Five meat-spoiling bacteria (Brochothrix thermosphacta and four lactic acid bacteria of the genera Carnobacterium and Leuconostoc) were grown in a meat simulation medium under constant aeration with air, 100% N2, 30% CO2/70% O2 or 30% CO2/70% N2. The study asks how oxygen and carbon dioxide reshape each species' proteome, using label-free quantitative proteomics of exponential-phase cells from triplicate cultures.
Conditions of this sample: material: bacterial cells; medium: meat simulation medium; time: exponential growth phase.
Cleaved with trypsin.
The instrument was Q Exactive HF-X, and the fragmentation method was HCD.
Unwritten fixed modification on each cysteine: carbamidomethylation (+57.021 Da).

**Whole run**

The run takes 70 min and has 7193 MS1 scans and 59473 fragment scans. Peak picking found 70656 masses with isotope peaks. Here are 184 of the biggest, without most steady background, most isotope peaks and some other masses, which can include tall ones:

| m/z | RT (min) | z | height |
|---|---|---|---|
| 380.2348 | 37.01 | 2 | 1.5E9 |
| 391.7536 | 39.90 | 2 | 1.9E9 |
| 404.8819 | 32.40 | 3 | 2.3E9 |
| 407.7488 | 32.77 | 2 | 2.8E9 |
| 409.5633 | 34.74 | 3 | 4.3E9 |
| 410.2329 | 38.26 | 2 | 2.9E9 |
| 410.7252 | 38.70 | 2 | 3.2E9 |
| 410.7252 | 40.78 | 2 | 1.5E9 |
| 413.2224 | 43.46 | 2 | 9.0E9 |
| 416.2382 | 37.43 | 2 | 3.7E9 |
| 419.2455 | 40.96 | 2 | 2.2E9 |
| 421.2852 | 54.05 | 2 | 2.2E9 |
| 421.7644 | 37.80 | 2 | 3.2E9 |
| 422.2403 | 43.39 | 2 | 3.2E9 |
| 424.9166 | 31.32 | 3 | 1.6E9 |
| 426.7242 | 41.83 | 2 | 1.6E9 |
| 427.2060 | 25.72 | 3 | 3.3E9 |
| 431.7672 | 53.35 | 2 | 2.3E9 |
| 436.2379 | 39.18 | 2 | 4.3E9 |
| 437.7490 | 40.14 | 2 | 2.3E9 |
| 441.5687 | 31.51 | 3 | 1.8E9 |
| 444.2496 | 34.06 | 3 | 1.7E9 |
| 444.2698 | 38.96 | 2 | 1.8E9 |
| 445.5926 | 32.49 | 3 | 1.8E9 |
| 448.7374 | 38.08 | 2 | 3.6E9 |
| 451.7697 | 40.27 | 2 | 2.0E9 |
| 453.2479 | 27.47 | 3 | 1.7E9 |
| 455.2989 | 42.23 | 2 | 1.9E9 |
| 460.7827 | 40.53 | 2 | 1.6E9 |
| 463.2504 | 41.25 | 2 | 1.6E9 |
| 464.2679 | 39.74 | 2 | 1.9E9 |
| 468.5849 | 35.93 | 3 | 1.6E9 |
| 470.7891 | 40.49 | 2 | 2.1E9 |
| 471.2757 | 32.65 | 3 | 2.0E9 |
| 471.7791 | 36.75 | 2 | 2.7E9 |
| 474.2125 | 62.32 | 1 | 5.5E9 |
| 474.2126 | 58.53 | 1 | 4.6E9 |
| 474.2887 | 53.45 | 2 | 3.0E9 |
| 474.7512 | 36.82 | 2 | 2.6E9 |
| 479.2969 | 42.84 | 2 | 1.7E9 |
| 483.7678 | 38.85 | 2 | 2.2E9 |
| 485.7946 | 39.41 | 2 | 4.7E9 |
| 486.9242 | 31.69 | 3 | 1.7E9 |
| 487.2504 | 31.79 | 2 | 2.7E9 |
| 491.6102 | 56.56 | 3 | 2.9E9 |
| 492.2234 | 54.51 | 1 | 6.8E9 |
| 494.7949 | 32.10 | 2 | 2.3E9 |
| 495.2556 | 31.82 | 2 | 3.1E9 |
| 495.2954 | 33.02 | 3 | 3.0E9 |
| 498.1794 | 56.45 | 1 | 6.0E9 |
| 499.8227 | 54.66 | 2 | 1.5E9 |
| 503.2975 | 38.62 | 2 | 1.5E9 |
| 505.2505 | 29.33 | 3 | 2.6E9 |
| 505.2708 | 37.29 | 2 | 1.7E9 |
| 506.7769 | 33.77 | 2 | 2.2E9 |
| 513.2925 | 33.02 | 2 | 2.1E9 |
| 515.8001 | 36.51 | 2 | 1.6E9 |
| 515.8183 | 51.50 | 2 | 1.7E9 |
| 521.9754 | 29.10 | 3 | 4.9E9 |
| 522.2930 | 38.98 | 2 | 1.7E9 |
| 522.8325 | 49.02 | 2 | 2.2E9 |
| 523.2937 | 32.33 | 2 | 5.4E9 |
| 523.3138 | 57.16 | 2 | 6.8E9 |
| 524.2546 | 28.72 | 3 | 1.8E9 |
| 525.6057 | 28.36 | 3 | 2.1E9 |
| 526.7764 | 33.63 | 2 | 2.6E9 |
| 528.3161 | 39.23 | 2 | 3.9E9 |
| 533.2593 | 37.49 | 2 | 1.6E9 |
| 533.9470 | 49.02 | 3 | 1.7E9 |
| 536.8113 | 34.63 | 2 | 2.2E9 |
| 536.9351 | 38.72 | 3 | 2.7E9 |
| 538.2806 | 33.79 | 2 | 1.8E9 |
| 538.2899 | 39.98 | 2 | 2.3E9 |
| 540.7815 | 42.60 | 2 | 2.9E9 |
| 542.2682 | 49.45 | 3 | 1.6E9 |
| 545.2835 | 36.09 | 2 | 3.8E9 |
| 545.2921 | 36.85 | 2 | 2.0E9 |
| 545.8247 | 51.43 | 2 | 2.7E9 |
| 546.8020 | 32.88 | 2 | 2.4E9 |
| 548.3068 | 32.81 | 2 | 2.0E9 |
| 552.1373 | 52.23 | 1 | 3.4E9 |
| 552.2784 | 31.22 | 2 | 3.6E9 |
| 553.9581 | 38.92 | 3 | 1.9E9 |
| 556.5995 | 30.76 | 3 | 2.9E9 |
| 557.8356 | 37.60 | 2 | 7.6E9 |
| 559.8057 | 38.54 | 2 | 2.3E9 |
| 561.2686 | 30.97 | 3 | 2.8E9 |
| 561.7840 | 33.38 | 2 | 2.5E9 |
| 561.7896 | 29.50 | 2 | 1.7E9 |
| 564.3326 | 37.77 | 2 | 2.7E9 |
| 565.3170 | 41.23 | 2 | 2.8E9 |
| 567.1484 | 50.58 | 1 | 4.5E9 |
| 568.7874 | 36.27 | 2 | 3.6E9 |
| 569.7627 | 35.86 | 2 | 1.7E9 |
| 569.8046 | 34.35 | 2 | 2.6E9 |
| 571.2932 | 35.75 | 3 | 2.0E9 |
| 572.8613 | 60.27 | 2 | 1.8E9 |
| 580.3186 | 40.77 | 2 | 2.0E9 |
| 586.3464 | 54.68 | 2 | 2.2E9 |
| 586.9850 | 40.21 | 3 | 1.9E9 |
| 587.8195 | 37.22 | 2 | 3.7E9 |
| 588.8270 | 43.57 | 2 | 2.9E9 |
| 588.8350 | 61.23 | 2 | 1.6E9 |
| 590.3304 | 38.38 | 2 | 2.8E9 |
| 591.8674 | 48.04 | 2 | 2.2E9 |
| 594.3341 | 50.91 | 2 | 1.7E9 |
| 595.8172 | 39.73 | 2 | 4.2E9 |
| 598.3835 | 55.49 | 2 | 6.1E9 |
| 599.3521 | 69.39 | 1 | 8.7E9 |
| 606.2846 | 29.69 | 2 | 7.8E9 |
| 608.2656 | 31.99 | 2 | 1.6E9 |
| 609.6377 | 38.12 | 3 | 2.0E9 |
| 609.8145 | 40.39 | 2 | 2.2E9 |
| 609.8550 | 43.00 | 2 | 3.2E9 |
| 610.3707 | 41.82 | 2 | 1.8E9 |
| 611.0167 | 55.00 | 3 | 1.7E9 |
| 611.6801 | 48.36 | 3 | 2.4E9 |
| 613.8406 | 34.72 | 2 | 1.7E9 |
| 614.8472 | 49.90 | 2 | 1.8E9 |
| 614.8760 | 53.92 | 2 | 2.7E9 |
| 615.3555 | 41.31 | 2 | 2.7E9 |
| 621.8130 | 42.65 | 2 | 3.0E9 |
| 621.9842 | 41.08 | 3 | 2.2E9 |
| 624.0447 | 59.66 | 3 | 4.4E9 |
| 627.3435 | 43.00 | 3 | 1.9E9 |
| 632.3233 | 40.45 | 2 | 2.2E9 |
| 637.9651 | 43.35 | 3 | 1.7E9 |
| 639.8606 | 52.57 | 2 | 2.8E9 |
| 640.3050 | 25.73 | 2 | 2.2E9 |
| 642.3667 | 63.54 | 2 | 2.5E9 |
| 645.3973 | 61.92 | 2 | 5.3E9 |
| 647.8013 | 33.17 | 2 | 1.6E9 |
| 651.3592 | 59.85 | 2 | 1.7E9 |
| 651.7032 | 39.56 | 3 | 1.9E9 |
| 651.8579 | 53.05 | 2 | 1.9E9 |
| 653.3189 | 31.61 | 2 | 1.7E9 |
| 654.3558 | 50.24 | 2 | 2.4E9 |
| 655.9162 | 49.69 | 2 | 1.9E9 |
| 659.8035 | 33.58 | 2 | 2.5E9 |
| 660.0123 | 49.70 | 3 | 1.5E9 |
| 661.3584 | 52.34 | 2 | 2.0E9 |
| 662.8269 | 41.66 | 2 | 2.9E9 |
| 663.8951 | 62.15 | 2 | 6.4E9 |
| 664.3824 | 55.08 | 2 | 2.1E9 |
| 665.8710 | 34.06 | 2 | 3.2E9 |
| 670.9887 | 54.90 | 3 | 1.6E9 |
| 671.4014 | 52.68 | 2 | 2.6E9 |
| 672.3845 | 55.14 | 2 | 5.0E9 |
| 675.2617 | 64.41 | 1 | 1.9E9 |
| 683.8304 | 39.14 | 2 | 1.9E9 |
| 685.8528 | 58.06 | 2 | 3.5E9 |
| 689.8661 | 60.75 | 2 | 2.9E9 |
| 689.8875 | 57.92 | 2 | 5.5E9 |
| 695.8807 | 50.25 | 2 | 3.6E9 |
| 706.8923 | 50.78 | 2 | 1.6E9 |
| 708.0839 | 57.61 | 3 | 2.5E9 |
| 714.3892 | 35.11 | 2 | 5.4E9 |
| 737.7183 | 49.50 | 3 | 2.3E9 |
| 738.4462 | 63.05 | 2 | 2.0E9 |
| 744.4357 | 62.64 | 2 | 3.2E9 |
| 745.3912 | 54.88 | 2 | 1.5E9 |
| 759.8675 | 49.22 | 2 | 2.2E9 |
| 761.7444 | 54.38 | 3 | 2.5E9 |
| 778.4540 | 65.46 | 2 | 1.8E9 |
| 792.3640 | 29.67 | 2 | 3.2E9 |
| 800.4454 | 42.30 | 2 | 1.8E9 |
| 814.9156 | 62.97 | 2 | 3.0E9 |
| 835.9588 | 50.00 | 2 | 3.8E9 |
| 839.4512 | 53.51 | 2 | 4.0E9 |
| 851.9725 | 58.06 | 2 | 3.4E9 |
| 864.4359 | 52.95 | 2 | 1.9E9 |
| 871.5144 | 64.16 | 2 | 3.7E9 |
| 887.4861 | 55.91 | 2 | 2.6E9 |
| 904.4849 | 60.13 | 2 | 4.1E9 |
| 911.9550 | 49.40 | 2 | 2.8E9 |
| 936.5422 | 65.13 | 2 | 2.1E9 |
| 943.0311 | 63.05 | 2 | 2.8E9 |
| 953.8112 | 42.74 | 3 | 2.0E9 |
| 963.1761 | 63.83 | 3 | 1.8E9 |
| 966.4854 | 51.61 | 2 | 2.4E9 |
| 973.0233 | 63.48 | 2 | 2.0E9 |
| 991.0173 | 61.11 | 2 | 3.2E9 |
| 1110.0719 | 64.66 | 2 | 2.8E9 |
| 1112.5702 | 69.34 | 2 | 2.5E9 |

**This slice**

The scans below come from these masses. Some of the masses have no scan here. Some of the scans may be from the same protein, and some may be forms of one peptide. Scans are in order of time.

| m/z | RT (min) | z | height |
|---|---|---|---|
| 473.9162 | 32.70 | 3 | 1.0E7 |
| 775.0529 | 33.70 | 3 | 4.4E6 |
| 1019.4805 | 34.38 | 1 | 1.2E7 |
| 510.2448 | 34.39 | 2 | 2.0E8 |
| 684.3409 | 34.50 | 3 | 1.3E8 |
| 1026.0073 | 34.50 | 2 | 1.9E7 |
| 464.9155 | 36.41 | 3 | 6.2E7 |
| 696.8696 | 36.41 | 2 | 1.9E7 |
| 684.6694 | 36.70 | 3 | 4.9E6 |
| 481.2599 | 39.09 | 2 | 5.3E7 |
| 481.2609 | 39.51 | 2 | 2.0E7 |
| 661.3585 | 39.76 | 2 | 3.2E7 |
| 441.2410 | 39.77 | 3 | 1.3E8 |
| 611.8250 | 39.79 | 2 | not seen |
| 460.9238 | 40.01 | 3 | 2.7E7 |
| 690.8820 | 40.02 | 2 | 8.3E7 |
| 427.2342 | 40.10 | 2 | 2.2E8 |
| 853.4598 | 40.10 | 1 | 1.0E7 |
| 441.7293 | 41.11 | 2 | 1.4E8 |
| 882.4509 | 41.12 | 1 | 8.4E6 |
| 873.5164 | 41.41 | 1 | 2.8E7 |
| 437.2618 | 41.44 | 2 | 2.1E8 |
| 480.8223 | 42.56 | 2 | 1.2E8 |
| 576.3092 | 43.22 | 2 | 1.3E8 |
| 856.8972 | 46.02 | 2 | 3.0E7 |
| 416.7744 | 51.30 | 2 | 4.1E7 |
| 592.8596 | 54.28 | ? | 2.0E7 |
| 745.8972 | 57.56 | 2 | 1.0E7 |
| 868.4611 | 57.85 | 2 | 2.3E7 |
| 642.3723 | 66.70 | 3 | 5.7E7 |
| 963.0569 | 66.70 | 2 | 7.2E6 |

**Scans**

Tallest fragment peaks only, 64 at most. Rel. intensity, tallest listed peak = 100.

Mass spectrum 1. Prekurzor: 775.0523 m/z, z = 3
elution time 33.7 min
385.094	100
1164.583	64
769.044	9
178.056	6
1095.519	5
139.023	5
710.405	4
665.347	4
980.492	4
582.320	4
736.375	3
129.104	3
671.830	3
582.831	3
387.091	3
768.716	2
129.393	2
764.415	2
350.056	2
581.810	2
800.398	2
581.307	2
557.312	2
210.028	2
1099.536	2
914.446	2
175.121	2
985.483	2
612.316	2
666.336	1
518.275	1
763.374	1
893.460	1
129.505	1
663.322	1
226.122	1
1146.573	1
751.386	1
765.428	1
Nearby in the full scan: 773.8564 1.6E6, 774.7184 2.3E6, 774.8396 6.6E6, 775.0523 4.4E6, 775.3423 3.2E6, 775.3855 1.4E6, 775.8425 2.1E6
Fragment ions:
y1 +R	175.121
y4 +NTQ	518.275
y5 +F	665.347
y6 +V	764.415
y7 +E	893.460
y8 +S	980.492
y9 +D	1095.519
y10++ +K	612.316
y19+++	736.375
b5	557.312
b7 +NE	800.398
b8 +N	914.446
b9 +A	985.483
b10 +N	1099.536
b12++ +KD	671.830
b12-NH3++	663.322
precursor-H2O+++	768.716
precursor-NH3+++	769.044
Call: DRSVVNENANKDSEVFNTQR at M+1 (0.99)

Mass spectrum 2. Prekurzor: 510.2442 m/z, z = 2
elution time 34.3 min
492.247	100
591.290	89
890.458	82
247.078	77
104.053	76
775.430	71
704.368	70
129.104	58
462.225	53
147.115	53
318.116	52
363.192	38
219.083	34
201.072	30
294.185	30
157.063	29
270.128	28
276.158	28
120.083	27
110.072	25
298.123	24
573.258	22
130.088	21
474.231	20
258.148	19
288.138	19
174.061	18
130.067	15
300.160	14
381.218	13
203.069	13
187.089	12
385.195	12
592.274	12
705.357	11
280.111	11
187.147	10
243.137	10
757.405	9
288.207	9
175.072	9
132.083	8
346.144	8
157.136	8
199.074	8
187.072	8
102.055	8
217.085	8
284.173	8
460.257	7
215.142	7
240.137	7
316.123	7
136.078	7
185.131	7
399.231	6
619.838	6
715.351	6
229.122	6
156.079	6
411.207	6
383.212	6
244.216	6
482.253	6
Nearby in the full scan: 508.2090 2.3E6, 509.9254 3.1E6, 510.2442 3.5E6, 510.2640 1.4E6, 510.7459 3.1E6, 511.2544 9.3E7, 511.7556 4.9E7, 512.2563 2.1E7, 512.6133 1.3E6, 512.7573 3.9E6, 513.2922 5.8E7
Fragment ions:
y1 +K	147.115
y2 +E	276.158
y4 +GE	462.225
b2 +EW	316.123
y1-NH3	130.088
y2-H2O	258.148
y5-H2O	573.258
b2-H2O	298.123
b3-H2O	411.207
a1	102.055
a2	288.138
Call: EWIEGEEK (0.95)

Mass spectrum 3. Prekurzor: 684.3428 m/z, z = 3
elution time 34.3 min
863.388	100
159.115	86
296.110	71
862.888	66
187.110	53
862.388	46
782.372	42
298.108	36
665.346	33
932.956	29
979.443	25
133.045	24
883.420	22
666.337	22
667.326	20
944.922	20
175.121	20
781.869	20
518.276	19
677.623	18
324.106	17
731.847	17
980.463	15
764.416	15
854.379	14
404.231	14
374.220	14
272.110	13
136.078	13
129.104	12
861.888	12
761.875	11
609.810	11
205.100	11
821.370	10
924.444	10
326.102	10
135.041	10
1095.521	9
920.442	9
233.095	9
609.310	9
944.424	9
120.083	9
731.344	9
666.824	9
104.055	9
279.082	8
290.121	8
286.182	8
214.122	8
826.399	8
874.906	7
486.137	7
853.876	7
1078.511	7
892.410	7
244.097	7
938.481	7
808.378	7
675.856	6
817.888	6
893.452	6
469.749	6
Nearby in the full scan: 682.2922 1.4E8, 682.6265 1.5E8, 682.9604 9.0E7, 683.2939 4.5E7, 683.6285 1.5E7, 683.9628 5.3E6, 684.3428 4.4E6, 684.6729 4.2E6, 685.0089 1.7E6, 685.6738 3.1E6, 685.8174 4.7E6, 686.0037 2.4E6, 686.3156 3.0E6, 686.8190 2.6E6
Fragment ions:
y1 +R	175.121
y3 +TQ	404.231
y4 +N	518.276
y5 +F	665.346
y6 +V	764.416
y7 +E	893.452
y9 +DS	1095.521
y13++	761.875
y14++ +E	826.399
y15++ +N	883.420
y16++ +V	932.956
b2 +SV	187.110
b3 +V	286.182
y14-NH3++	817.888
y16-NH3++	924.444
b9-H2O	938.481
b9-H2O++	469.749
a2	159.115
F immonium	120.083
Call: SVVNENANKDSEVFNTQR (0.99)

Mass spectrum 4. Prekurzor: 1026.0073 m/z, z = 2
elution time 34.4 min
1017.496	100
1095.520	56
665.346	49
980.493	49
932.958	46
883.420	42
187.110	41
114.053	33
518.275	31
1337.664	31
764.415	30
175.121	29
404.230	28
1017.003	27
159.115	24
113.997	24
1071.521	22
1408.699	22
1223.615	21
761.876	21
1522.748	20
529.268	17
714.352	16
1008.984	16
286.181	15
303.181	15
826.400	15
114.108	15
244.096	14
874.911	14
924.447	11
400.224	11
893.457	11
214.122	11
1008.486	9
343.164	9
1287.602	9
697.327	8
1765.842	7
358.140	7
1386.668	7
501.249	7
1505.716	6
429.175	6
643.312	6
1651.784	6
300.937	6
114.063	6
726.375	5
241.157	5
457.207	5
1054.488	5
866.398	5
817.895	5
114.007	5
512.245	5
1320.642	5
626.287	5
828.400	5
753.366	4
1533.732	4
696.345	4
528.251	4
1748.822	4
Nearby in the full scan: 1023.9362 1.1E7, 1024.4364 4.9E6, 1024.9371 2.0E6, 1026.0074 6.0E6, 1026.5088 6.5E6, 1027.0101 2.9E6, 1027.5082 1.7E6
Same neutral mass as scan 3, at another charge and at about the same time. Shared peaks include that scan's y5, y6, y7, y9, y13++, y14++, y15++ and y16++.
Fragment ions:
y1 +R	175.121
y2 +Q	303.181
y3 +T	404.230
y4 +N	518.275
y5 +F	665.346
y6 +V	764.415
y7 +E	893.457
y8 +S	980.493
y9 +D	1095.520
y10 +K	1223.615
y11 +N	1337.664
y12 +A	1408.699
y13 +N	1522.748
y13++	761.876
y14 +E	1651.784
y14++	826.400
y15 +N	1765.842
y15++	883.420
y16++ +V	932.958
b2 +SV	187.110
b3 +V	286.181
b4 +N	400.224
b5 +E	529.268
b6 +N	643.312
b7 +A	714.352
b8 +N	828.400
b10 +KD	1071.521
b12 +SE	1287.602
b13 +V	1386.668
b14 +F	1533.732
b16 +NT	1748.822
b16++	874.911
y4-NH3	501.249
y11-NH3	1320.642
y13-NH3	1505.716
y13-NH3++	753.366
y16-NH3++	924.447
b5-NH3	512.245
b6-NH3	626.287
b7-H2O	696.345
b7-NH3	697.327
b10-NH3	1054.488
b16-NH3++	866.398
a2	159.115
precursor-H2O++	1017.003
precursor-NH3++	1017.496
internal VN	214.122
internal NE	244.096
internal VNE	343.164
internal NEN	358.140
internal VNEN	457.207
Call: SVVNENANKDSEVFNTQR (0.99)

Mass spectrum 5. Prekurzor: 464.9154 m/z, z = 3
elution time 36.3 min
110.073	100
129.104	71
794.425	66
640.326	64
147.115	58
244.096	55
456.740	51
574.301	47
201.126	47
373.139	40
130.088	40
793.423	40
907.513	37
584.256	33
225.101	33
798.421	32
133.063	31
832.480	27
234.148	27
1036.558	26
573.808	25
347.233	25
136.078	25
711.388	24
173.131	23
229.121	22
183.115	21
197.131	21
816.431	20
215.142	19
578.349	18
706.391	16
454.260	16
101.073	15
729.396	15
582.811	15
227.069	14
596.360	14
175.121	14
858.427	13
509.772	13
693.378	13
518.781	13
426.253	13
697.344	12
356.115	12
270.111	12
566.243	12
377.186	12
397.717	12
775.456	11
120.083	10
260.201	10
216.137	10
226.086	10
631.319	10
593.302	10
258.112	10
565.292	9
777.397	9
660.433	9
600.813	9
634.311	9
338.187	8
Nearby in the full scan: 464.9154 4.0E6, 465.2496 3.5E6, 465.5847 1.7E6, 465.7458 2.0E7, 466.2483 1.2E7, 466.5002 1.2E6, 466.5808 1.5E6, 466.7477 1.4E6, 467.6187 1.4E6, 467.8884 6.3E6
Fragment ions:
y1 +K	147.115
y4 +RFQ	578.349
y5 +D	693.378
y6 +T	794.425
y6++	397.717
y7 +I	907.513
y7++	454.260
y8 +E	1036.558
y8++	518.781
y9++ +Q	582.811
y10++ +D	640.326
b2 +ID	229.121
y1-H2O	129.104
y1-NH3	130.088
y5-H2O++	338.187
y6-NH3	777.397
y8-H2O++	509.772
y9-H2O++	573.808
y9-NH3++	574.301
y10-H2O++	631.319
a2	201.126
internal DQE	373.139
Q immonium	101.073
F immonium	120.083
Call: IDQEITDRFQK (0.99)
Probably co-isolated: HSIMDLSK (2+, m/z 465.75): b2 225.101, y2 234.148, y3 347.233, b5 584.256, y5 593.302, b6 697.344, y6 706.391, y7 793.423

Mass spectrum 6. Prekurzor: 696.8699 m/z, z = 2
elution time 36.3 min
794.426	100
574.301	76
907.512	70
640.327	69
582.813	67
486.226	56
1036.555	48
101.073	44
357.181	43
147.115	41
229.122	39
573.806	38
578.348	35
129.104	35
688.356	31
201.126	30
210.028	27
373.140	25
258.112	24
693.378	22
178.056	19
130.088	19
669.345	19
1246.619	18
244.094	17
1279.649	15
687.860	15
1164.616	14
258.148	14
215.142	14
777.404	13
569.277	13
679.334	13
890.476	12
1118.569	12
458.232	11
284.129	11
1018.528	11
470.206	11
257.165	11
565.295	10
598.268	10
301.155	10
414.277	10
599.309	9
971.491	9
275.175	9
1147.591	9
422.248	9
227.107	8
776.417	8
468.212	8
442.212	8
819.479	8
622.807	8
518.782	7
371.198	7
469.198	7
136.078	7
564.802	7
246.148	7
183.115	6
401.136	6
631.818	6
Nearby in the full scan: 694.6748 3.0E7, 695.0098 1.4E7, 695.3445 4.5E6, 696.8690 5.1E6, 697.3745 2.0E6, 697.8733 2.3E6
The same neutral mass as scan 5, at another charge and at about the same time. Recurring here: that scan's y4, y5, y6, y7, y8, y8++, y9++ and y10++.
Fragment ions:
y1 +K	147.115
y2 +Q	275.175
y3 +F	422.248
y4 +R	578.348
y5 +D	693.378
y6 +T	794.426
y7 +I	907.512
y8 +E	1036.555
y8++	518.782
y9 +Q	1164.616
y9++	582.813
y10 +D	1279.649
y10++	640.327
b2 +ID	229.122
b3 +Q	357.181
b4 +E	486.226
b5 +I	599.309
b8 +TDR	971.491
b9 +F	1118.569
b10 +Q	1246.619
y1-H2O	129.104
y1-NH3	130.088
y2-H2O	257.165
y2-NH3	258.148
y6-H2O	776.417
y6-NH3	777.404
y9-NH3	1147.591
y9-H2O++	573.806
y9-NH3++	574.301
y10-NH3++	631.818
b4-H2O	468.212
b4-NH3	469.198
a2	201.126
a4	458.232
precursor-H2O++	687.860
precursor-NH3++	688.356
internal IT	215.142
internal DQ	244.094
internal QE	258.112
internal QEI	371.198
internal DQE	373.140
Q immonium	101.073
Call: IDQEITDRFQK (0.99)

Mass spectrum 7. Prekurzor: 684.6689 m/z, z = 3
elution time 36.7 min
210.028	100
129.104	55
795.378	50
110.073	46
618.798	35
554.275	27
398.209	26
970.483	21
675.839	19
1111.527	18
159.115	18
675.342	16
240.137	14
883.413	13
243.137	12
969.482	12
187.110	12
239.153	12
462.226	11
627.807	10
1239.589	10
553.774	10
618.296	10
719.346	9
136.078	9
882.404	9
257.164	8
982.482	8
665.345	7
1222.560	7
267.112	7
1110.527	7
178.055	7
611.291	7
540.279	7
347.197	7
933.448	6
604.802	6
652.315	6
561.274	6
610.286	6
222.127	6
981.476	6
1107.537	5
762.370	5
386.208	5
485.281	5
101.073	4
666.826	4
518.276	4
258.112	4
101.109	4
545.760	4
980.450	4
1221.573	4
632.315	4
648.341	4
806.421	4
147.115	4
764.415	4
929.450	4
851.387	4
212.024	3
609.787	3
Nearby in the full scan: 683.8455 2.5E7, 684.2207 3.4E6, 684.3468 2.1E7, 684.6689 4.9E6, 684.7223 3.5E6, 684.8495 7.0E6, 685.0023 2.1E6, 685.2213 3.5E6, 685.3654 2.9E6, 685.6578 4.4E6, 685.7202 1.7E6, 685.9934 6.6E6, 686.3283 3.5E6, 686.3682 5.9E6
Fragment ions:
y4	518.276
y5 +F	665.345
y6 +V	764.415
y13++	762.370
y16++ +VNE	933.448
b2 +SV	187.110
a2	159.115
Q immonium	101.073
K immonium	101.109
Call: SVVNENAN(deam)KDSEVFNTQR (0.25) / SVVNEN(deam)ANKDSEVFNTQR (0.25)
Same sequence; the site is what is uncertain.

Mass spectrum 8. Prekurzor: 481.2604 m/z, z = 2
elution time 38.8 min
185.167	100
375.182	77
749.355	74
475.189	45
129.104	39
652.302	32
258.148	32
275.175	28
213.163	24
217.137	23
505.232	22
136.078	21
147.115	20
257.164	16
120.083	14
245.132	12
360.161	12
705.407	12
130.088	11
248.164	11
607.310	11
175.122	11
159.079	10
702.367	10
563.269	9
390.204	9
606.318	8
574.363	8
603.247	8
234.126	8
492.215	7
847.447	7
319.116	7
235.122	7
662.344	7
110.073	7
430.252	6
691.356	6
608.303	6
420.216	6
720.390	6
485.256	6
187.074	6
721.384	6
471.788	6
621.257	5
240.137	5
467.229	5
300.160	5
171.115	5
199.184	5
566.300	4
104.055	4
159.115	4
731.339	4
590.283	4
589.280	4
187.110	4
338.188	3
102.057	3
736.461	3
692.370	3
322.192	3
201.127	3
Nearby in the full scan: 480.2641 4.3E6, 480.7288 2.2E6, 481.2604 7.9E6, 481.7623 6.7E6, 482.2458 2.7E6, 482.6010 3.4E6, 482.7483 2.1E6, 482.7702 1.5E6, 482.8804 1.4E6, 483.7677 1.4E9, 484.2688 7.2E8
Fragment ions:
y1 +K	147.115
y2 +Q	275.175
y3 +D	390.204
y4 +D	505.232
y5 +F	652.302
y6 +P	749.355
y6++	375.182
b2 +LV	213.163
y1-H2O	129.104
y1-NH3	130.088
y2-H2O	257.164
y2-NH3	258.148
y6-H2O	731.339
a2	185.167
internal PF-CO	217.137
internal PF	245.132
internal PFD	360.161
internal PFDD	475.189
internal PFDDQ	603.247
F immonium	120.083
Call: LVPFDDQK (0.99)

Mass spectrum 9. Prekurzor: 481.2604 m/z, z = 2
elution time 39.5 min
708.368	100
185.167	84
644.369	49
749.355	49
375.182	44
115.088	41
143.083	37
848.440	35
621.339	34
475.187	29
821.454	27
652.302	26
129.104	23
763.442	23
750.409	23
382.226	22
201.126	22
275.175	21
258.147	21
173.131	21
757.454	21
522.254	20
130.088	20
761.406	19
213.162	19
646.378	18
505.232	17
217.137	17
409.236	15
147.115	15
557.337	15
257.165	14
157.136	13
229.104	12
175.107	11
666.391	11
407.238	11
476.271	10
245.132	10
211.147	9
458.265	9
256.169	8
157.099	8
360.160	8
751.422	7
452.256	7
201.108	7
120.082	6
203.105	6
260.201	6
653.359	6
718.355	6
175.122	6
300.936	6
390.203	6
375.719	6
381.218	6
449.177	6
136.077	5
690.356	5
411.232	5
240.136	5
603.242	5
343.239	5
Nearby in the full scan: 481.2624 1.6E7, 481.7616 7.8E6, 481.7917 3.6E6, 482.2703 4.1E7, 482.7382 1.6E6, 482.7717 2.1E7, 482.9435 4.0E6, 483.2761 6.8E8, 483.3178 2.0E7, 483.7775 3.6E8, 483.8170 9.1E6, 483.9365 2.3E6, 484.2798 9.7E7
Same precursor as scan 8. The peaks in common include scan 8's b2, y1, y2, y3, y4, y5, y6 and y6++.
Fragment ions:
y1 +K	147.115
y2 +Q	275.175
y3 +D	390.203
y4 +D	505.232
y5 +F	652.302
y6 +P	749.355
y6++	375.182
b2 +LV	213.162
y1-H2O	129.104
y1-NH3	130.088
y2-H2O	257.165
y2-NH3	258.147
a2	185.167
internal PFD	360.160
internal PFDD	475.187
F immonium	120.082
Call: LVPFDDQK (0.99)
Probably co-isolated: ISDGLMVAR (2+, m/z 481.27): y1 175.122, b2 201.126, y4 476.271, y6 646.378, y7 761.406, y8 848.440

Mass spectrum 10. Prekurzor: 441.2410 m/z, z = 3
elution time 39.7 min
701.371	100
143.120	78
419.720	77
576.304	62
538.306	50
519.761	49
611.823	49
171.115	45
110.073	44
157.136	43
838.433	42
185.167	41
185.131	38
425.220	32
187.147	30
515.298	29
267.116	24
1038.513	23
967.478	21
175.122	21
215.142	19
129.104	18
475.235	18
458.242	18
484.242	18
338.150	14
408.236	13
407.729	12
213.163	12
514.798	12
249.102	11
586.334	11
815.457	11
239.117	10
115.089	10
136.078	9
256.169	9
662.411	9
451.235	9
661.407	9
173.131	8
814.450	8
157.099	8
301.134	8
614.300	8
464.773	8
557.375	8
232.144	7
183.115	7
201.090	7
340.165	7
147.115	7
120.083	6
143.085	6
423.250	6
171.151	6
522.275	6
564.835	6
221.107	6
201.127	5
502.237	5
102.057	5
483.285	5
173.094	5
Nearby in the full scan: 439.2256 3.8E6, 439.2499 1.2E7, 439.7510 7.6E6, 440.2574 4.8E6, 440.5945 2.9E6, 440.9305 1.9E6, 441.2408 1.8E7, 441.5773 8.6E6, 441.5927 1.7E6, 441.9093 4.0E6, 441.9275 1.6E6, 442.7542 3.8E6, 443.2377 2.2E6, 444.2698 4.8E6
Fragment ions:
y1 +R	175.122
y3 +SY	425.220
y4 +I	538.306
y5 +Y	701.371
y6 +H	838.433
y6++	419.720
y7 +E	967.478
y7++	484.242
y8 +A	1038.513
y8++	519.761
y9++ +L	576.304
y10++ +A	611.823
b2 +VA	171.115
y7-H2O++	475.235
a2	143.120
internal AL-CO	157.136
internal AE-CO	173.094
internal IS-CO	173.131
internal IS-H2O	183.115
internal AL	185.131
internal AE	201.090
internal IS	201.127
internal ALA	256.169
internal HY	301.134
internal AEH	338.150
internal LAEH	451.235
E immonium	102.057
H immonium	110.073
Y immonium	136.078
Call: VALAEHYISYR (0.99)

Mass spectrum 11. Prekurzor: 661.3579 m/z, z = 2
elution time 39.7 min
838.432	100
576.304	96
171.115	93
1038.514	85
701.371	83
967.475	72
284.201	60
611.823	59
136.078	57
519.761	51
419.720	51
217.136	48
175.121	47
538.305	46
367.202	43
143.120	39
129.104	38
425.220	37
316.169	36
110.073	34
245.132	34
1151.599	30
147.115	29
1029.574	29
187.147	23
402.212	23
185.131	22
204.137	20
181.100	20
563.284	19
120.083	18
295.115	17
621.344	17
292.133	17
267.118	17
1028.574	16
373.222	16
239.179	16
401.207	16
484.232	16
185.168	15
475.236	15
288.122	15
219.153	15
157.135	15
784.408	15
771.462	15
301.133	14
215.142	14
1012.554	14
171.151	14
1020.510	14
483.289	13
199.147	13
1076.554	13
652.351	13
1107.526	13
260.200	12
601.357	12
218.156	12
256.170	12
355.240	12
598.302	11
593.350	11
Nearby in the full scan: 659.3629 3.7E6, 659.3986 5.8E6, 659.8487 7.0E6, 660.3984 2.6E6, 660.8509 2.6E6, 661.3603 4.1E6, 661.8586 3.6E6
Same neutral mass as scan 10, in a different charge state and at about the same time. The peaks in common include scan 10's y5, y6, y6++, y7, y8, y8++, y9++ and y10++.
Fragment ions:
y1 +R	175.121
y3 +SY	425.220
y4 +I	538.305
y5 +Y	701.371
y6 +H	838.432
y6++	419.720
y7 +E	967.475
y8 +A	1038.514
y8++	519.761
y9 +L	1151.599
y9++	576.304
y10++ +A	611.823
b2 +VA	171.115
b3 +L	284.201
b4 +A	355.240
b6 +EH	621.344
b7 +Y	784.408
y7-H2O++	475.236
y8-H2O	1020.510
a2	143.120
a6	593.350
precursor-H2O++	652.351
internal AL-CO	157.135
internal AL	185.131
internal ALA	256.170
internal HY	301.133
H immonium	110.073
Y immonium	136.078
Call: VALAEHYISYR (0.99)

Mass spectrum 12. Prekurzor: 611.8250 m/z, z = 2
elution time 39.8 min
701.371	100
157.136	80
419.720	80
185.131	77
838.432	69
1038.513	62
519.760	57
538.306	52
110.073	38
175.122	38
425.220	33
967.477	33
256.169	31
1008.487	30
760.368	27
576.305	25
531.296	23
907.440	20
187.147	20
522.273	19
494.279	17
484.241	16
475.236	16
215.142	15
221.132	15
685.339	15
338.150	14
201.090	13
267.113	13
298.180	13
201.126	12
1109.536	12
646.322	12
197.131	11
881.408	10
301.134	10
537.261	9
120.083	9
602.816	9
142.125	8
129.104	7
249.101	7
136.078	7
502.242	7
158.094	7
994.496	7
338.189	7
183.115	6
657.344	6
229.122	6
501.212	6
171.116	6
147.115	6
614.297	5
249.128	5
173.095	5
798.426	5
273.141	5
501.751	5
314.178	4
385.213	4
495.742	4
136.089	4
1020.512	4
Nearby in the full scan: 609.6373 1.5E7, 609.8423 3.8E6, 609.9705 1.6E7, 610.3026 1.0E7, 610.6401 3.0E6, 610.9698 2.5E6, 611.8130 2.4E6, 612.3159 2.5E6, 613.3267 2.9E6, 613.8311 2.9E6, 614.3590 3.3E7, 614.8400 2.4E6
Against scan 10, this peptide measures about 99.07 Da lighter. Recurring here: that scan's y5, y6, y6++, y7, y7++, y8, y8++ and y9++.
Fragment ions:
y1 +R	175.122
y2 +Y	338.189
y3 +S	425.220
y4 +I	538.306
y5 +Y	701.371
y6 +H	838.432
y6++	419.720
y7 +E	967.477
y7++	484.241
y8 +A	1038.513
y8++	519.760
y9++ +L	576.305
b2 +AL	185.131
b3 +A	256.169
b4 +E	385.213
b5 +H	522.273
b6 +Y	685.339
b7 +I	798.426
y1-NH3	158.094
y7-H2O++	475.236
y8-H2O	1020.512
a2	157.136
a5	494.279
a6	657.344
precursor-H2O++	602.816
internal AE-CO	173.095
internal IS-H2O	183.115
internal AE	201.090
internal IS	201.126
internal EH-H2O	249.101
internal EH	267.113
internal HY-CO	273.141
internal HY	301.134
internal AEH	338.150
H immonium	110.073
Y immonium	136.078
Call: ALAEHYISYR (0.99)

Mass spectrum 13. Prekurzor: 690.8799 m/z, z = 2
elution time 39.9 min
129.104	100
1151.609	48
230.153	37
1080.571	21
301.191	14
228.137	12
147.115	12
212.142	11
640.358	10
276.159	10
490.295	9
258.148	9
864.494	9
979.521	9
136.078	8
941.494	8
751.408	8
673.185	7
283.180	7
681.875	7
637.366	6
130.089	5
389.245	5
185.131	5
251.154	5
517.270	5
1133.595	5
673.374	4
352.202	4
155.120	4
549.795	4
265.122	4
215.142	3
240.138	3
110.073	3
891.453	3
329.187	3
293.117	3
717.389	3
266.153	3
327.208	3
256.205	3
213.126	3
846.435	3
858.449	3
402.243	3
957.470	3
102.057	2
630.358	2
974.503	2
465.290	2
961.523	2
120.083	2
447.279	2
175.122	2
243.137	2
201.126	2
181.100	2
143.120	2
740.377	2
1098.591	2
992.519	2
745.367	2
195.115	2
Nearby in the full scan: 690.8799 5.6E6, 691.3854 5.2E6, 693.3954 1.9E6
Fragment ions:
y1 +K	147.115
y2 +E	276.159
y3 +I	389.245
y4 +T	490.295
y5 +F	637.366
y6 +N	751.408
y7 +I	864.494
y8 +D	979.521
y9 +T	1080.571
y10 +A	1151.609
y11++ +K	640.358
b2 +TK	230.153
b3 +A	301.191
b4 +T	402.243
b5 +D	517.270
b6 +I	630.358
b9 +NFT	992.519
y1-H2O	129.104
y1-NH3	130.089
y2-H2O	258.148
y10-H2O	1133.595
b2-H2O	212.142
b2-NH3	213.126
b3-H2O	283.180
b9-H2O	974.503
precursor-H2O++	681.875
internal TI	215.142
internal IN	228.137
internal IE	243.137
E immonium	102.057
F immonium	120.083
Call: TKATDINFTIEK (0.99)

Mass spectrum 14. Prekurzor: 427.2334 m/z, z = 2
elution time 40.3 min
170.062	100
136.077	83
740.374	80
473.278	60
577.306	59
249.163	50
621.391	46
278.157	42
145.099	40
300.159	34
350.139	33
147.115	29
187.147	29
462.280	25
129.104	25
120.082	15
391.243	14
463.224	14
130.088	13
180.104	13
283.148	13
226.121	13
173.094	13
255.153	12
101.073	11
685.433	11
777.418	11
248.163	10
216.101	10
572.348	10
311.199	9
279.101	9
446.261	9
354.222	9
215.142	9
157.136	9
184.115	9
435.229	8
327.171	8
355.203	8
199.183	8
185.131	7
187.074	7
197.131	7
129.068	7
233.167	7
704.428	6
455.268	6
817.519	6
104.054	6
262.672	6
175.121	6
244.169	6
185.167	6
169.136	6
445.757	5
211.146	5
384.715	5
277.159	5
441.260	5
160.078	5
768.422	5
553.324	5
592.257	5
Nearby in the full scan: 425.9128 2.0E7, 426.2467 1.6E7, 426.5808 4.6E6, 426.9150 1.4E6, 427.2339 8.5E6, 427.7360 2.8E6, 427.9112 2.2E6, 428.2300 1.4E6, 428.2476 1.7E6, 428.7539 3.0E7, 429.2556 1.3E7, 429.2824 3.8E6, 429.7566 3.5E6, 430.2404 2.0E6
Fragment ions:
y1 +K	147.115
y2 +M	278.157
y3 +L	391.243
y4 +A	462.280
y5 +D	577.306
y6 +Y	740.374
b2 +IY	277.159
b4 +DA	463.224
y1-H2O	129.104
y1-NH3	130.088
a2	249.163
a4	435.229
internal DAL	300.159
internal YDA	350.139
M immonium	104.054
Y immonium	136.077
Call: IYDALMK (0.99)

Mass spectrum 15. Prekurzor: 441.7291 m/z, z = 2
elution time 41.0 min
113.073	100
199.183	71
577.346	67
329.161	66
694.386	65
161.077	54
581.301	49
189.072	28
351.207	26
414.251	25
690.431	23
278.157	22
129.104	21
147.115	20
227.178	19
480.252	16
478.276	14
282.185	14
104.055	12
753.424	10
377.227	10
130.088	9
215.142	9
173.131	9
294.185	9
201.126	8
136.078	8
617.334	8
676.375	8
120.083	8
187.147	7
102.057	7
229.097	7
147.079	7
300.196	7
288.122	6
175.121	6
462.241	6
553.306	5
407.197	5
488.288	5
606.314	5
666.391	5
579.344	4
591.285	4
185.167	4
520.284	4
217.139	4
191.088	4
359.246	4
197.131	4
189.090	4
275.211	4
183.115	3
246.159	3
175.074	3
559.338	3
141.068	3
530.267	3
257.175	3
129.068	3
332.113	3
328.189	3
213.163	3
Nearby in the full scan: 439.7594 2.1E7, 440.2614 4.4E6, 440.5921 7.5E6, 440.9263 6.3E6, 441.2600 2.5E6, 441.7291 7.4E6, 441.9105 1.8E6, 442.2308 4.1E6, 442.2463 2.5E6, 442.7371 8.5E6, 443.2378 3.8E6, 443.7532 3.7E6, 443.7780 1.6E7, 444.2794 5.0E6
Fragment ions:
y1 +K	147.115
y2 +F	294.185
y3 +G	351.207
y4 +E	480.252
y5 +T	581.301
y6 +L	694.386
b2 +GM	189.072
y1-H2O	129.104
y1-NH3	130.088
y4-H2O	462.241
y6-H2O	676.375
a2	161.077
internal TEG	288.122
E immonium	102.057
M immonium	104.055
F immonium	120.083
Call: GMLTEGFK (0.99)

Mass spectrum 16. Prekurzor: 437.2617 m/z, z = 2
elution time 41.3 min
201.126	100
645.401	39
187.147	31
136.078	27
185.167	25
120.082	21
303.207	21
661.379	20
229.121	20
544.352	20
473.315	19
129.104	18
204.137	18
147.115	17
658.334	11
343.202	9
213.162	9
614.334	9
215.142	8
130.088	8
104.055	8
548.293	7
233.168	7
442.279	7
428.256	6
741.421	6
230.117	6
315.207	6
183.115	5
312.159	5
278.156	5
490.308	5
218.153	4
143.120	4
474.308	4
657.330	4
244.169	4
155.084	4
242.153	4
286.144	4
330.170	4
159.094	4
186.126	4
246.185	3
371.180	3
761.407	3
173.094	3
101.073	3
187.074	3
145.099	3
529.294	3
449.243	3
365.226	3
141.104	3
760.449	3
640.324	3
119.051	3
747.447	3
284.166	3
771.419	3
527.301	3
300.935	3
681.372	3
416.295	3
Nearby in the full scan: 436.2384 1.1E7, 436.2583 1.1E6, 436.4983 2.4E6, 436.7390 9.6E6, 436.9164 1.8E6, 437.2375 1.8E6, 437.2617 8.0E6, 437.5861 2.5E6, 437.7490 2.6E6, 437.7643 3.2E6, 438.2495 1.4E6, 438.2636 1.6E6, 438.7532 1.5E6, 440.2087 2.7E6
Fragment ions:
y1 +K	147.115
y2 +G	204.137
y3 +V	303.207
y4 +I	416.295
y5 +G	473.315
y6 +A	544.352
y7 +T	645.401
b2 +DL	229.121
b3 +T	330.170
y1-H2O	129.104
y1-NH3	130.088
y2-H2O	186.126
b3-H2O	312.159
a2	201.126
precursor-H2O++	428.256
internal TA-CO	145.099
internal TA-H2O	155.084
internal TA	173.094
internal IV-CO	185.167
internal LT-CO	187.147
internal IV	213.162
internal LT	215.142
internal TAG	230.117
internal AGI	242.153
internal LTAG	343.202
Call: DLTAGIVGK (0.99)

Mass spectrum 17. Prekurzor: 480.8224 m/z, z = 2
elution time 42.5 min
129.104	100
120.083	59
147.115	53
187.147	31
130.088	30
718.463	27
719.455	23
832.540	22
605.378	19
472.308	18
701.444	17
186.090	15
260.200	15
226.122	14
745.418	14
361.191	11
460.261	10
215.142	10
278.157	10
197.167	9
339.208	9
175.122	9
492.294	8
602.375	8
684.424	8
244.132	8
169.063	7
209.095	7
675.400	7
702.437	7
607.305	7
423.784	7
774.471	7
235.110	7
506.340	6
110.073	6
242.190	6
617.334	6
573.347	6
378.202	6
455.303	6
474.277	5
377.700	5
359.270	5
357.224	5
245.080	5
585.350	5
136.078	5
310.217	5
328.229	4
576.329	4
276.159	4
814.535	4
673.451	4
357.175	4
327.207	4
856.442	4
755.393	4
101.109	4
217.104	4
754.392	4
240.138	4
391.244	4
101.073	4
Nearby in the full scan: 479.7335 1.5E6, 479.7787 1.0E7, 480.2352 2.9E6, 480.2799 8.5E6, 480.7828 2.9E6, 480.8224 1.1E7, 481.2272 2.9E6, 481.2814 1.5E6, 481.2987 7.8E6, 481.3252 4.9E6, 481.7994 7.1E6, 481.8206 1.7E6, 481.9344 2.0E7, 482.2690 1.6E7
Fragment ions:
y1 +K	147.115
y2 +I	260.200
y3 +V	359.270
y4 +F	506.340
y6 +NV	719.455
y7 +L	832.540
b2 +KL	242.190
b4 +NV	455.303
b5 +F	602.375
b6 +V	701.444
b7 +I	814.535
y1-H2O	129.104
y1-NH3	130.088
b3-NH3	339.208
b5-NH3	585.350
b6-NH3	684.424
a1	101.109
a6	673.451
precursor-NH3++	472.308
internal LNV	327.207
internal NVF	361.191
internal NVFV	460.261
internal LNVF	474.277
F immonium	120.083
Call: KLNVFVIK (0.99)
Probably co-isolated: DKLLTLMK (2+, m/z 481.30): b2 244.132, y2 278.157, y3 391.244, y4 492.294, y5 605.378, y6 718.463

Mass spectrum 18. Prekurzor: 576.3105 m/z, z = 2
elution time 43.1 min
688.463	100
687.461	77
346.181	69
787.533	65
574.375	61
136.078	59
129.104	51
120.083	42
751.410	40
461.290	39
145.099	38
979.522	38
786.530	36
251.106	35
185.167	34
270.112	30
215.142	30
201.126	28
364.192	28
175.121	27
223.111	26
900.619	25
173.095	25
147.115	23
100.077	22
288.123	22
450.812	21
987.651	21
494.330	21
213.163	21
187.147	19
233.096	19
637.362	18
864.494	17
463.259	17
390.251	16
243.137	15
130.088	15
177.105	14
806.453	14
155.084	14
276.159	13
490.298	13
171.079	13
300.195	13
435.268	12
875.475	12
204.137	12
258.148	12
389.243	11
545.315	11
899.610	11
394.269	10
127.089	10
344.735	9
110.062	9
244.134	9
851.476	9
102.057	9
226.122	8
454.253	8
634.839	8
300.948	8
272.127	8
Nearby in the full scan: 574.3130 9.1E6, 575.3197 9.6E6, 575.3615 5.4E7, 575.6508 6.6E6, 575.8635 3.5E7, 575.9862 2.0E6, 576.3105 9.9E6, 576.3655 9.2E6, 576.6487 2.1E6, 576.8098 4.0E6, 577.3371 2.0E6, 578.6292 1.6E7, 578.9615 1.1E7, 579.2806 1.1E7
Against scan 13, the neutral mass is about 229.14 Da lighter. Recurring here: scan 13's y1, y2, y3, y4, y5, y6, y7 and y8. Shifted by that mass: that scan's b5 to 288.123 (b3 here).
Fragment ions:
y1 +K	147.115
y2 +E	276.159
y3 +I	389.243
y4 +T	490.298
y5 +F	637.362
y6 +N	751.410
y7 +I	864.494
y8 +D	979.522
b2 +AT	173.095
b3 +D	288.123
y1-H2O	129.104
y1-NH3	130.088
y2-H2O	258.148
b2-H2O	155.084
b3-H2O	270.112
a2	145.099
E immonium	102.057
F immonium	120.083
Call: ATDINFTIEK (0.99)
Probably co-isolated: YSLVILASKR (2+, m/z 575.36): y1 175.121, b2 251.106, b3 364.192, y3 390.251, y4 461.290, b4 463.259, y5 574.375, y6 687.461, y7 786.530, y8 899.610

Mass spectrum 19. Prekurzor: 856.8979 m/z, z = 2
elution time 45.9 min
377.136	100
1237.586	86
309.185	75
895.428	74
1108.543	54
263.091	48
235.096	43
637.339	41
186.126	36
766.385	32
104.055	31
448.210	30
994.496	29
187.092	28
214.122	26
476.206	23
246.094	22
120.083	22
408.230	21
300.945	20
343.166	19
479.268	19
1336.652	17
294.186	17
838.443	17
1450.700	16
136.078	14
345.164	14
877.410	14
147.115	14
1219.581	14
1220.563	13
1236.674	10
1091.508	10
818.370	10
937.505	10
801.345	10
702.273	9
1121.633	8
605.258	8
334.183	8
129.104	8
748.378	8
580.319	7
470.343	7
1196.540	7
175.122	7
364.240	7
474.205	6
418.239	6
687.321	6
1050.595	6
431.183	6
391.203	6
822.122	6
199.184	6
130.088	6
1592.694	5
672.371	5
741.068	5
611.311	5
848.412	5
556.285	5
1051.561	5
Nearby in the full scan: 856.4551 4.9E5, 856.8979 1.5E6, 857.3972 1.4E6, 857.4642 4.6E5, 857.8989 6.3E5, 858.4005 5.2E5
Fragment ions:
y1 +K	147.115
y2 +F	294.186
y3 +N	408.230
y4 +A	479.268
y5 +T	580.319
y6 +G	637.339
y7 +E	766.385
y8 +E	895.428
y9 +V	994.496
y10 +N	1108.543
y11 +E	1237.586
y12 +V	1336.652
y13 +N	1450.700
b2 +MM	263.091
b3 +N	377.136
b4 +V	476.206
b7 +ENV	818.370
y1-H2O	129.104
y1-NH3	130.088
y3-NH3	391.203
y7-H2O	748.378
y8-H2O	877.410
y10-NH3	1091.508
y11-H2O	1219.581
y11-NH3	1220.563
b6-NH3	702.273
b7-NH3	801.345
a2	235.096
a4	448.210
internal NV-CO	186.126
internal NV	214.122
internal MN	246.094
internal NVE	343.166
internal MNV	345.164
internal MNVE	474.205
M immonium	104.055
F immonium	120.083
Call: MMNVENVEEGTANFK (0.99)

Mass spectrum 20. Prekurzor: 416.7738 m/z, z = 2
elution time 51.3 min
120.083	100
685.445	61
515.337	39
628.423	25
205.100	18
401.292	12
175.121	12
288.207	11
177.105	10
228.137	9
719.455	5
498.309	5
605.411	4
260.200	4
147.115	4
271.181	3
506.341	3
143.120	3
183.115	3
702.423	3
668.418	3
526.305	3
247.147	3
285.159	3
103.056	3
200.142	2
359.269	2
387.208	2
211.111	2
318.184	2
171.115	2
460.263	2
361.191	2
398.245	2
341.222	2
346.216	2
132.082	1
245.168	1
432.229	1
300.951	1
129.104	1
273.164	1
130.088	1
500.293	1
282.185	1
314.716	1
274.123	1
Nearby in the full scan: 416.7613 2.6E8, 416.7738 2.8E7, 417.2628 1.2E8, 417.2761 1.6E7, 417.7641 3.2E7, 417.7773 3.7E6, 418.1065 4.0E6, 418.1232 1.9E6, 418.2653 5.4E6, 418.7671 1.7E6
Relative to scan 17, this peptide measures about 128.10 Da lighter. Shared peaks include that scan's y1, y2, y3, y4 and y6.
Fragment ions:
y1 +K	147.115
y2 +I	260.200
y3 +V	359.269
y4 +F	506.341
y5 +V	605.411
y6 +N	719.455
b2 +LN	228.137
y1-H2O	129.104
y1-NH3	130.088
y6-NH3	702.423
b2-NH3	211.111
b6-H2O	668.418
a2	200.142
internal VFV	346.216
internal NVF	361.191
internal NVFV	460.263
F immonium	120.083
Call: LNVFVIK (0.99)
Probably co-isolated: FGLNIIR (2+, m/z 416.76): y1 175.121, b2 205.100, y2 288.207, b3 318.184, y3 401.292, b4 432.229, y4 515.337, y5 628.423, y6 685.445

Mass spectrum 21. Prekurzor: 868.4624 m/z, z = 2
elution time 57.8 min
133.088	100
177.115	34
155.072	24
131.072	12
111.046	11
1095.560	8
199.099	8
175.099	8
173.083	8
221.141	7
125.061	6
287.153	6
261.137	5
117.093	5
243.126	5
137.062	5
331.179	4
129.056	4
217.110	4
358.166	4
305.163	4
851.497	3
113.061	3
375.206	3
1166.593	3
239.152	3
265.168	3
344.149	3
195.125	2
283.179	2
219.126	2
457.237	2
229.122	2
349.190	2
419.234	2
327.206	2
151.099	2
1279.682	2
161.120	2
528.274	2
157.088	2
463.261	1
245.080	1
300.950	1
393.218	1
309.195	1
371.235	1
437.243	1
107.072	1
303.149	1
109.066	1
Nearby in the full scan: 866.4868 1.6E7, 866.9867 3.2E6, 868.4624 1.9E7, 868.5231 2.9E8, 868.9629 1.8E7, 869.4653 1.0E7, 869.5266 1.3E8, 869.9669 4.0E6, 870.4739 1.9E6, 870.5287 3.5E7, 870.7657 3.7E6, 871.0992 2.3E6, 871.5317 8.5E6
Fragment ions:
y9	1095.560
y10 +A	1166.593
y11 +L	1279.682
b2 +ID	229.122
b3 +E	358.166
b4 +V	457.237
Call: IDEVLAPFAQLNYDK (0.90)

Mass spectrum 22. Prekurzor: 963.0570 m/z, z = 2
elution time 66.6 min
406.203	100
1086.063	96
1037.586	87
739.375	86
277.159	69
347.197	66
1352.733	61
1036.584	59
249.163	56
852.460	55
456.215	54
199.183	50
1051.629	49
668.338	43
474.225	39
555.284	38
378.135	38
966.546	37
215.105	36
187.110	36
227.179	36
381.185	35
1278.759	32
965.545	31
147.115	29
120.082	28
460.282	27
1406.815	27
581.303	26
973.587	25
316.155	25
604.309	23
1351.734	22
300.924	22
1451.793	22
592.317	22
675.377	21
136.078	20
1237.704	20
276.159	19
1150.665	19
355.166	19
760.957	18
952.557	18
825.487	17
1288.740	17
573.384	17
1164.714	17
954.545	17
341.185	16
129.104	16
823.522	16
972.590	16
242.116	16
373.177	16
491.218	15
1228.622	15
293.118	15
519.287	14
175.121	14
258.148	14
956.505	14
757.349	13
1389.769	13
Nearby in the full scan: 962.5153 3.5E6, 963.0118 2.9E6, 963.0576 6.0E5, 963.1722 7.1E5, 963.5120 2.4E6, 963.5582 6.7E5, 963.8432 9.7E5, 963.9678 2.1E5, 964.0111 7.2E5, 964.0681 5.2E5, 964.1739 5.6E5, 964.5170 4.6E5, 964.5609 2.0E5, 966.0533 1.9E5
Fragment ions:
y1 +K	147.115
y2 +E	276.159
y3 +A	347.197
y4 +I	460.282
y7 +HIL	823.522
y8 +E	952.557
y9 +V	1051.629
y10 +I	1164.714
y11 +N	1278.759
y12 +Q	1406.815
b2 +IY	277.159
b3 +E	406.203
b4 +I	519.287
b11	1352.733
y1-H2O	129.104
y2-H2O	258.148
a2	249.163
precursor-NH3++	954.545
Y immonium	136.078
Call: IYEIQNIVEHILIAEK (0.99)

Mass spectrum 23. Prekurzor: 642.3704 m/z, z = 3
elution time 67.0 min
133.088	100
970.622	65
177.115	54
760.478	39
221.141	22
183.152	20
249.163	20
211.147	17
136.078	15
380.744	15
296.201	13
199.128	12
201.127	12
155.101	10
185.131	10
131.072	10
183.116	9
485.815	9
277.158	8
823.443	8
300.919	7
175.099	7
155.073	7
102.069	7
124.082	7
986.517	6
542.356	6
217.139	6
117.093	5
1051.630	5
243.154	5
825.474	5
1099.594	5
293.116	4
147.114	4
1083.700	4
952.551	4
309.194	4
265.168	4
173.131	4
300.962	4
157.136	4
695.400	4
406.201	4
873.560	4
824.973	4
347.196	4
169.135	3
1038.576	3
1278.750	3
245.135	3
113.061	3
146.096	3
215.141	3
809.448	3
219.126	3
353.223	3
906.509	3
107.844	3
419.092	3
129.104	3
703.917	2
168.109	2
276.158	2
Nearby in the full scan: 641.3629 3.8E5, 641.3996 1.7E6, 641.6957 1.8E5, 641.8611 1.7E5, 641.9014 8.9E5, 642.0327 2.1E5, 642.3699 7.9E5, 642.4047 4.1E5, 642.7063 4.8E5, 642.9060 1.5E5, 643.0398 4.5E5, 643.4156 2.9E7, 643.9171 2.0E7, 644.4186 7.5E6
The same neutral mass as scan 22, in a different charge state and at about the same time. Recurring here: scan 22's b2, b3, y1, y2, y3, y8, y9 and y11.
Fragment ions:
y1 +K	147.114
y2 +E	276.158
y3 +A	347.196
y8	952.551
y9 +V	1051.630
y11 +NI	1278.750
y12++ +Q	703.917
y14++ +EI	824.973
y15++ +Y	906.509
b2 +IY	277.158
b3 +E	406.201
b14++	825.474
y1-H2O	129.104
y12-NH3++	695.400
a2	249.163
Y immonium	136.078
Call: IYEIQNIVEHILIAEK (0.90)

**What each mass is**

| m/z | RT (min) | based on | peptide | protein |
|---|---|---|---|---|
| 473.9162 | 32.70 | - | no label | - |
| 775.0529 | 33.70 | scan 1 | DRSVVNENANKDSEVFNTQR at M+1 | Anaerobic ribonucleoside-triphosphate reductase (A0A7Z8CYQ0) |
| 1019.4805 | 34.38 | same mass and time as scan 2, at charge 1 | EWIEGEEK | Anaerobic ribonucleoside-triphosphate reductase (A0A7Z8CYQ0) |
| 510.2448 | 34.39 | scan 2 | EWIEGEEK | Anaerobic ribonucleoside-triphosphate reductase (A0A7Z8CYQ0) |
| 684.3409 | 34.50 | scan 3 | SVVNENANKDSEVFNTQR | Anaerobic ribonucleoside-triphosphate reductase (A0A7Z8CYQ0) |
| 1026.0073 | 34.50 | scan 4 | SVVNENANKDSEVFNTQR | Anaerobic ribonucleoside-triphosphate reductase (A0A7Z8CYQ0) |
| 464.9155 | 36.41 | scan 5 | IDQEITDRFQK | Anaerobic ribonucleoside-triphosphate reductase (A0A7Z8CYQ0) |
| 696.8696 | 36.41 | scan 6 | IDQEITDRFQK | Anaerobic ribonucleoside-triphosphate reductase (A0A7Z8CYQ0) |
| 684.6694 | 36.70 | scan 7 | SVVNENAN(deam)KDSEVFNTQR (only a guess) | Anaerobic ribonucleoside-triphosphate reductase (A0A7Z8CYQ0), if the peptide is right |
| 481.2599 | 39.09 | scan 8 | LVPFDDQK | Anaerobic ribonucleoside-triphosphate reductase (A0A7Z8CYQ0) |
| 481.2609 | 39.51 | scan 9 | LVPFDDQK | Anaerobic ribonucleoside-triphosphate reductase (A0A7Z8CYQ0) |
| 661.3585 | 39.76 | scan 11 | VALAEHYISYR | Anaerobic ribonucleoside-triphosphate reductase (A0A7Z8CYQ0) |
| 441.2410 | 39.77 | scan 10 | VALAEHYISYR | Anaerobic ribonucleoside-triphosphate reductase (A0A7Z8CYQ0) |
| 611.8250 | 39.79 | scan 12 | ALAEHYISYR | Anaerobic ribonucleoside-triphosphate reductase (A0A7Z8CYQ0) |
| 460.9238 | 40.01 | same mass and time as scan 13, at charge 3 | TKATDINFTIEK | Anaerobic ribonucleoside-triphosphate reductase (A0A7Z8CYQ0) |
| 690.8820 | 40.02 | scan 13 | TKATDINFTIEK | Anaerobic ribonucleoside-triphosphate reductase (A0A7Z8CYQ0) |
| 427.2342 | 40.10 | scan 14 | IYDALMK | Anaerobic ribonucleoside-triphosphate reductase (A0A7Z8CYQ0) |
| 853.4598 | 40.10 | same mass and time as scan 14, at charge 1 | IYDALMK | Anaerobic ribonucleoside-triphosphate reductase (A0A7Z8CYQ0) |
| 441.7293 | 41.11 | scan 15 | GMLTEGFK | Anaerobic ribonucleoside-triphosphate reductase (A0A7Z8CYQ0) |
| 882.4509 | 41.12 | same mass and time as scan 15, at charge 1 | GMLTEGFK | Anaerobic ribonucleoside-triphosphate reductase (A0A7Z8CYQ0) |
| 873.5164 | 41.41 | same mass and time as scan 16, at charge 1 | DLTAGIVGK | Anaerobic ribonucleoside-triphosphate reductase (A0A7Z8CYQ0) |
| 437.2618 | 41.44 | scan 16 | DLTAGIVGK | Anaerobic ribonucleoside-triphosphate reductase (A0A7Z8CYQ0) |
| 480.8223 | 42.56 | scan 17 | KLNVFVIK | Anaerobic ribonucleoside-triphosphate reductase (A0A7Z8CYQ0) |
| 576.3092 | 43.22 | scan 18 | ATDINFTIEK | Anaerobic ribonucleoside-triphosphate reductase (A0A7Z8CYQ0) |
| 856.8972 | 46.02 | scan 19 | MMNVENVEEGTANFK | Anaerobic ribonucleoside-triphosphate reductase (A0A7Z8CYQ0) |
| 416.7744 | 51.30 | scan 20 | LNVFVIK | Anaerobic ribonucleoside-triphosphate reductase (A0A7Z8CYQ0) |
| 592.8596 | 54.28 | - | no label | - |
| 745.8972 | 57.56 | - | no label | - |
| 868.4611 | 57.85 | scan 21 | IDEVLAPFAQLNYDK | Anaerobic ribonucleoside-triphosphate reductase (A0A7Z8CYQ0) |
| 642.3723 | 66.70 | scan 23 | IYEIQNIVEHILIAEK | Anaerobic ribonucleoside-triphosphate reductase (A0A7Z8CYQ0) |
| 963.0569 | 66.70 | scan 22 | IYEIQNIVEHILIAEK | Anaerobic ribonucleoside-triphosphate reductase (A0A7Z8CYQ0) |

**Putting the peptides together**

- Scans 1, 2, 3, 4, 5, 6, 8, 9, 10, 11, 12, 13, 14, 15, 16, 17, 18, 19, 20, 21, 22 and 23: 17 peptides of Anaerobic ribonucleoside-triphosphate reductase (CKN69_08255, A0A7Z8CYQ0). These scans cover residues 1-15, 18-25, 30-44, 68-78, 82-97, 99-109, 117-128, 133-161, 204-211, 250-264 and 271-278 of its 730 residues. Scan 7 may belong here too.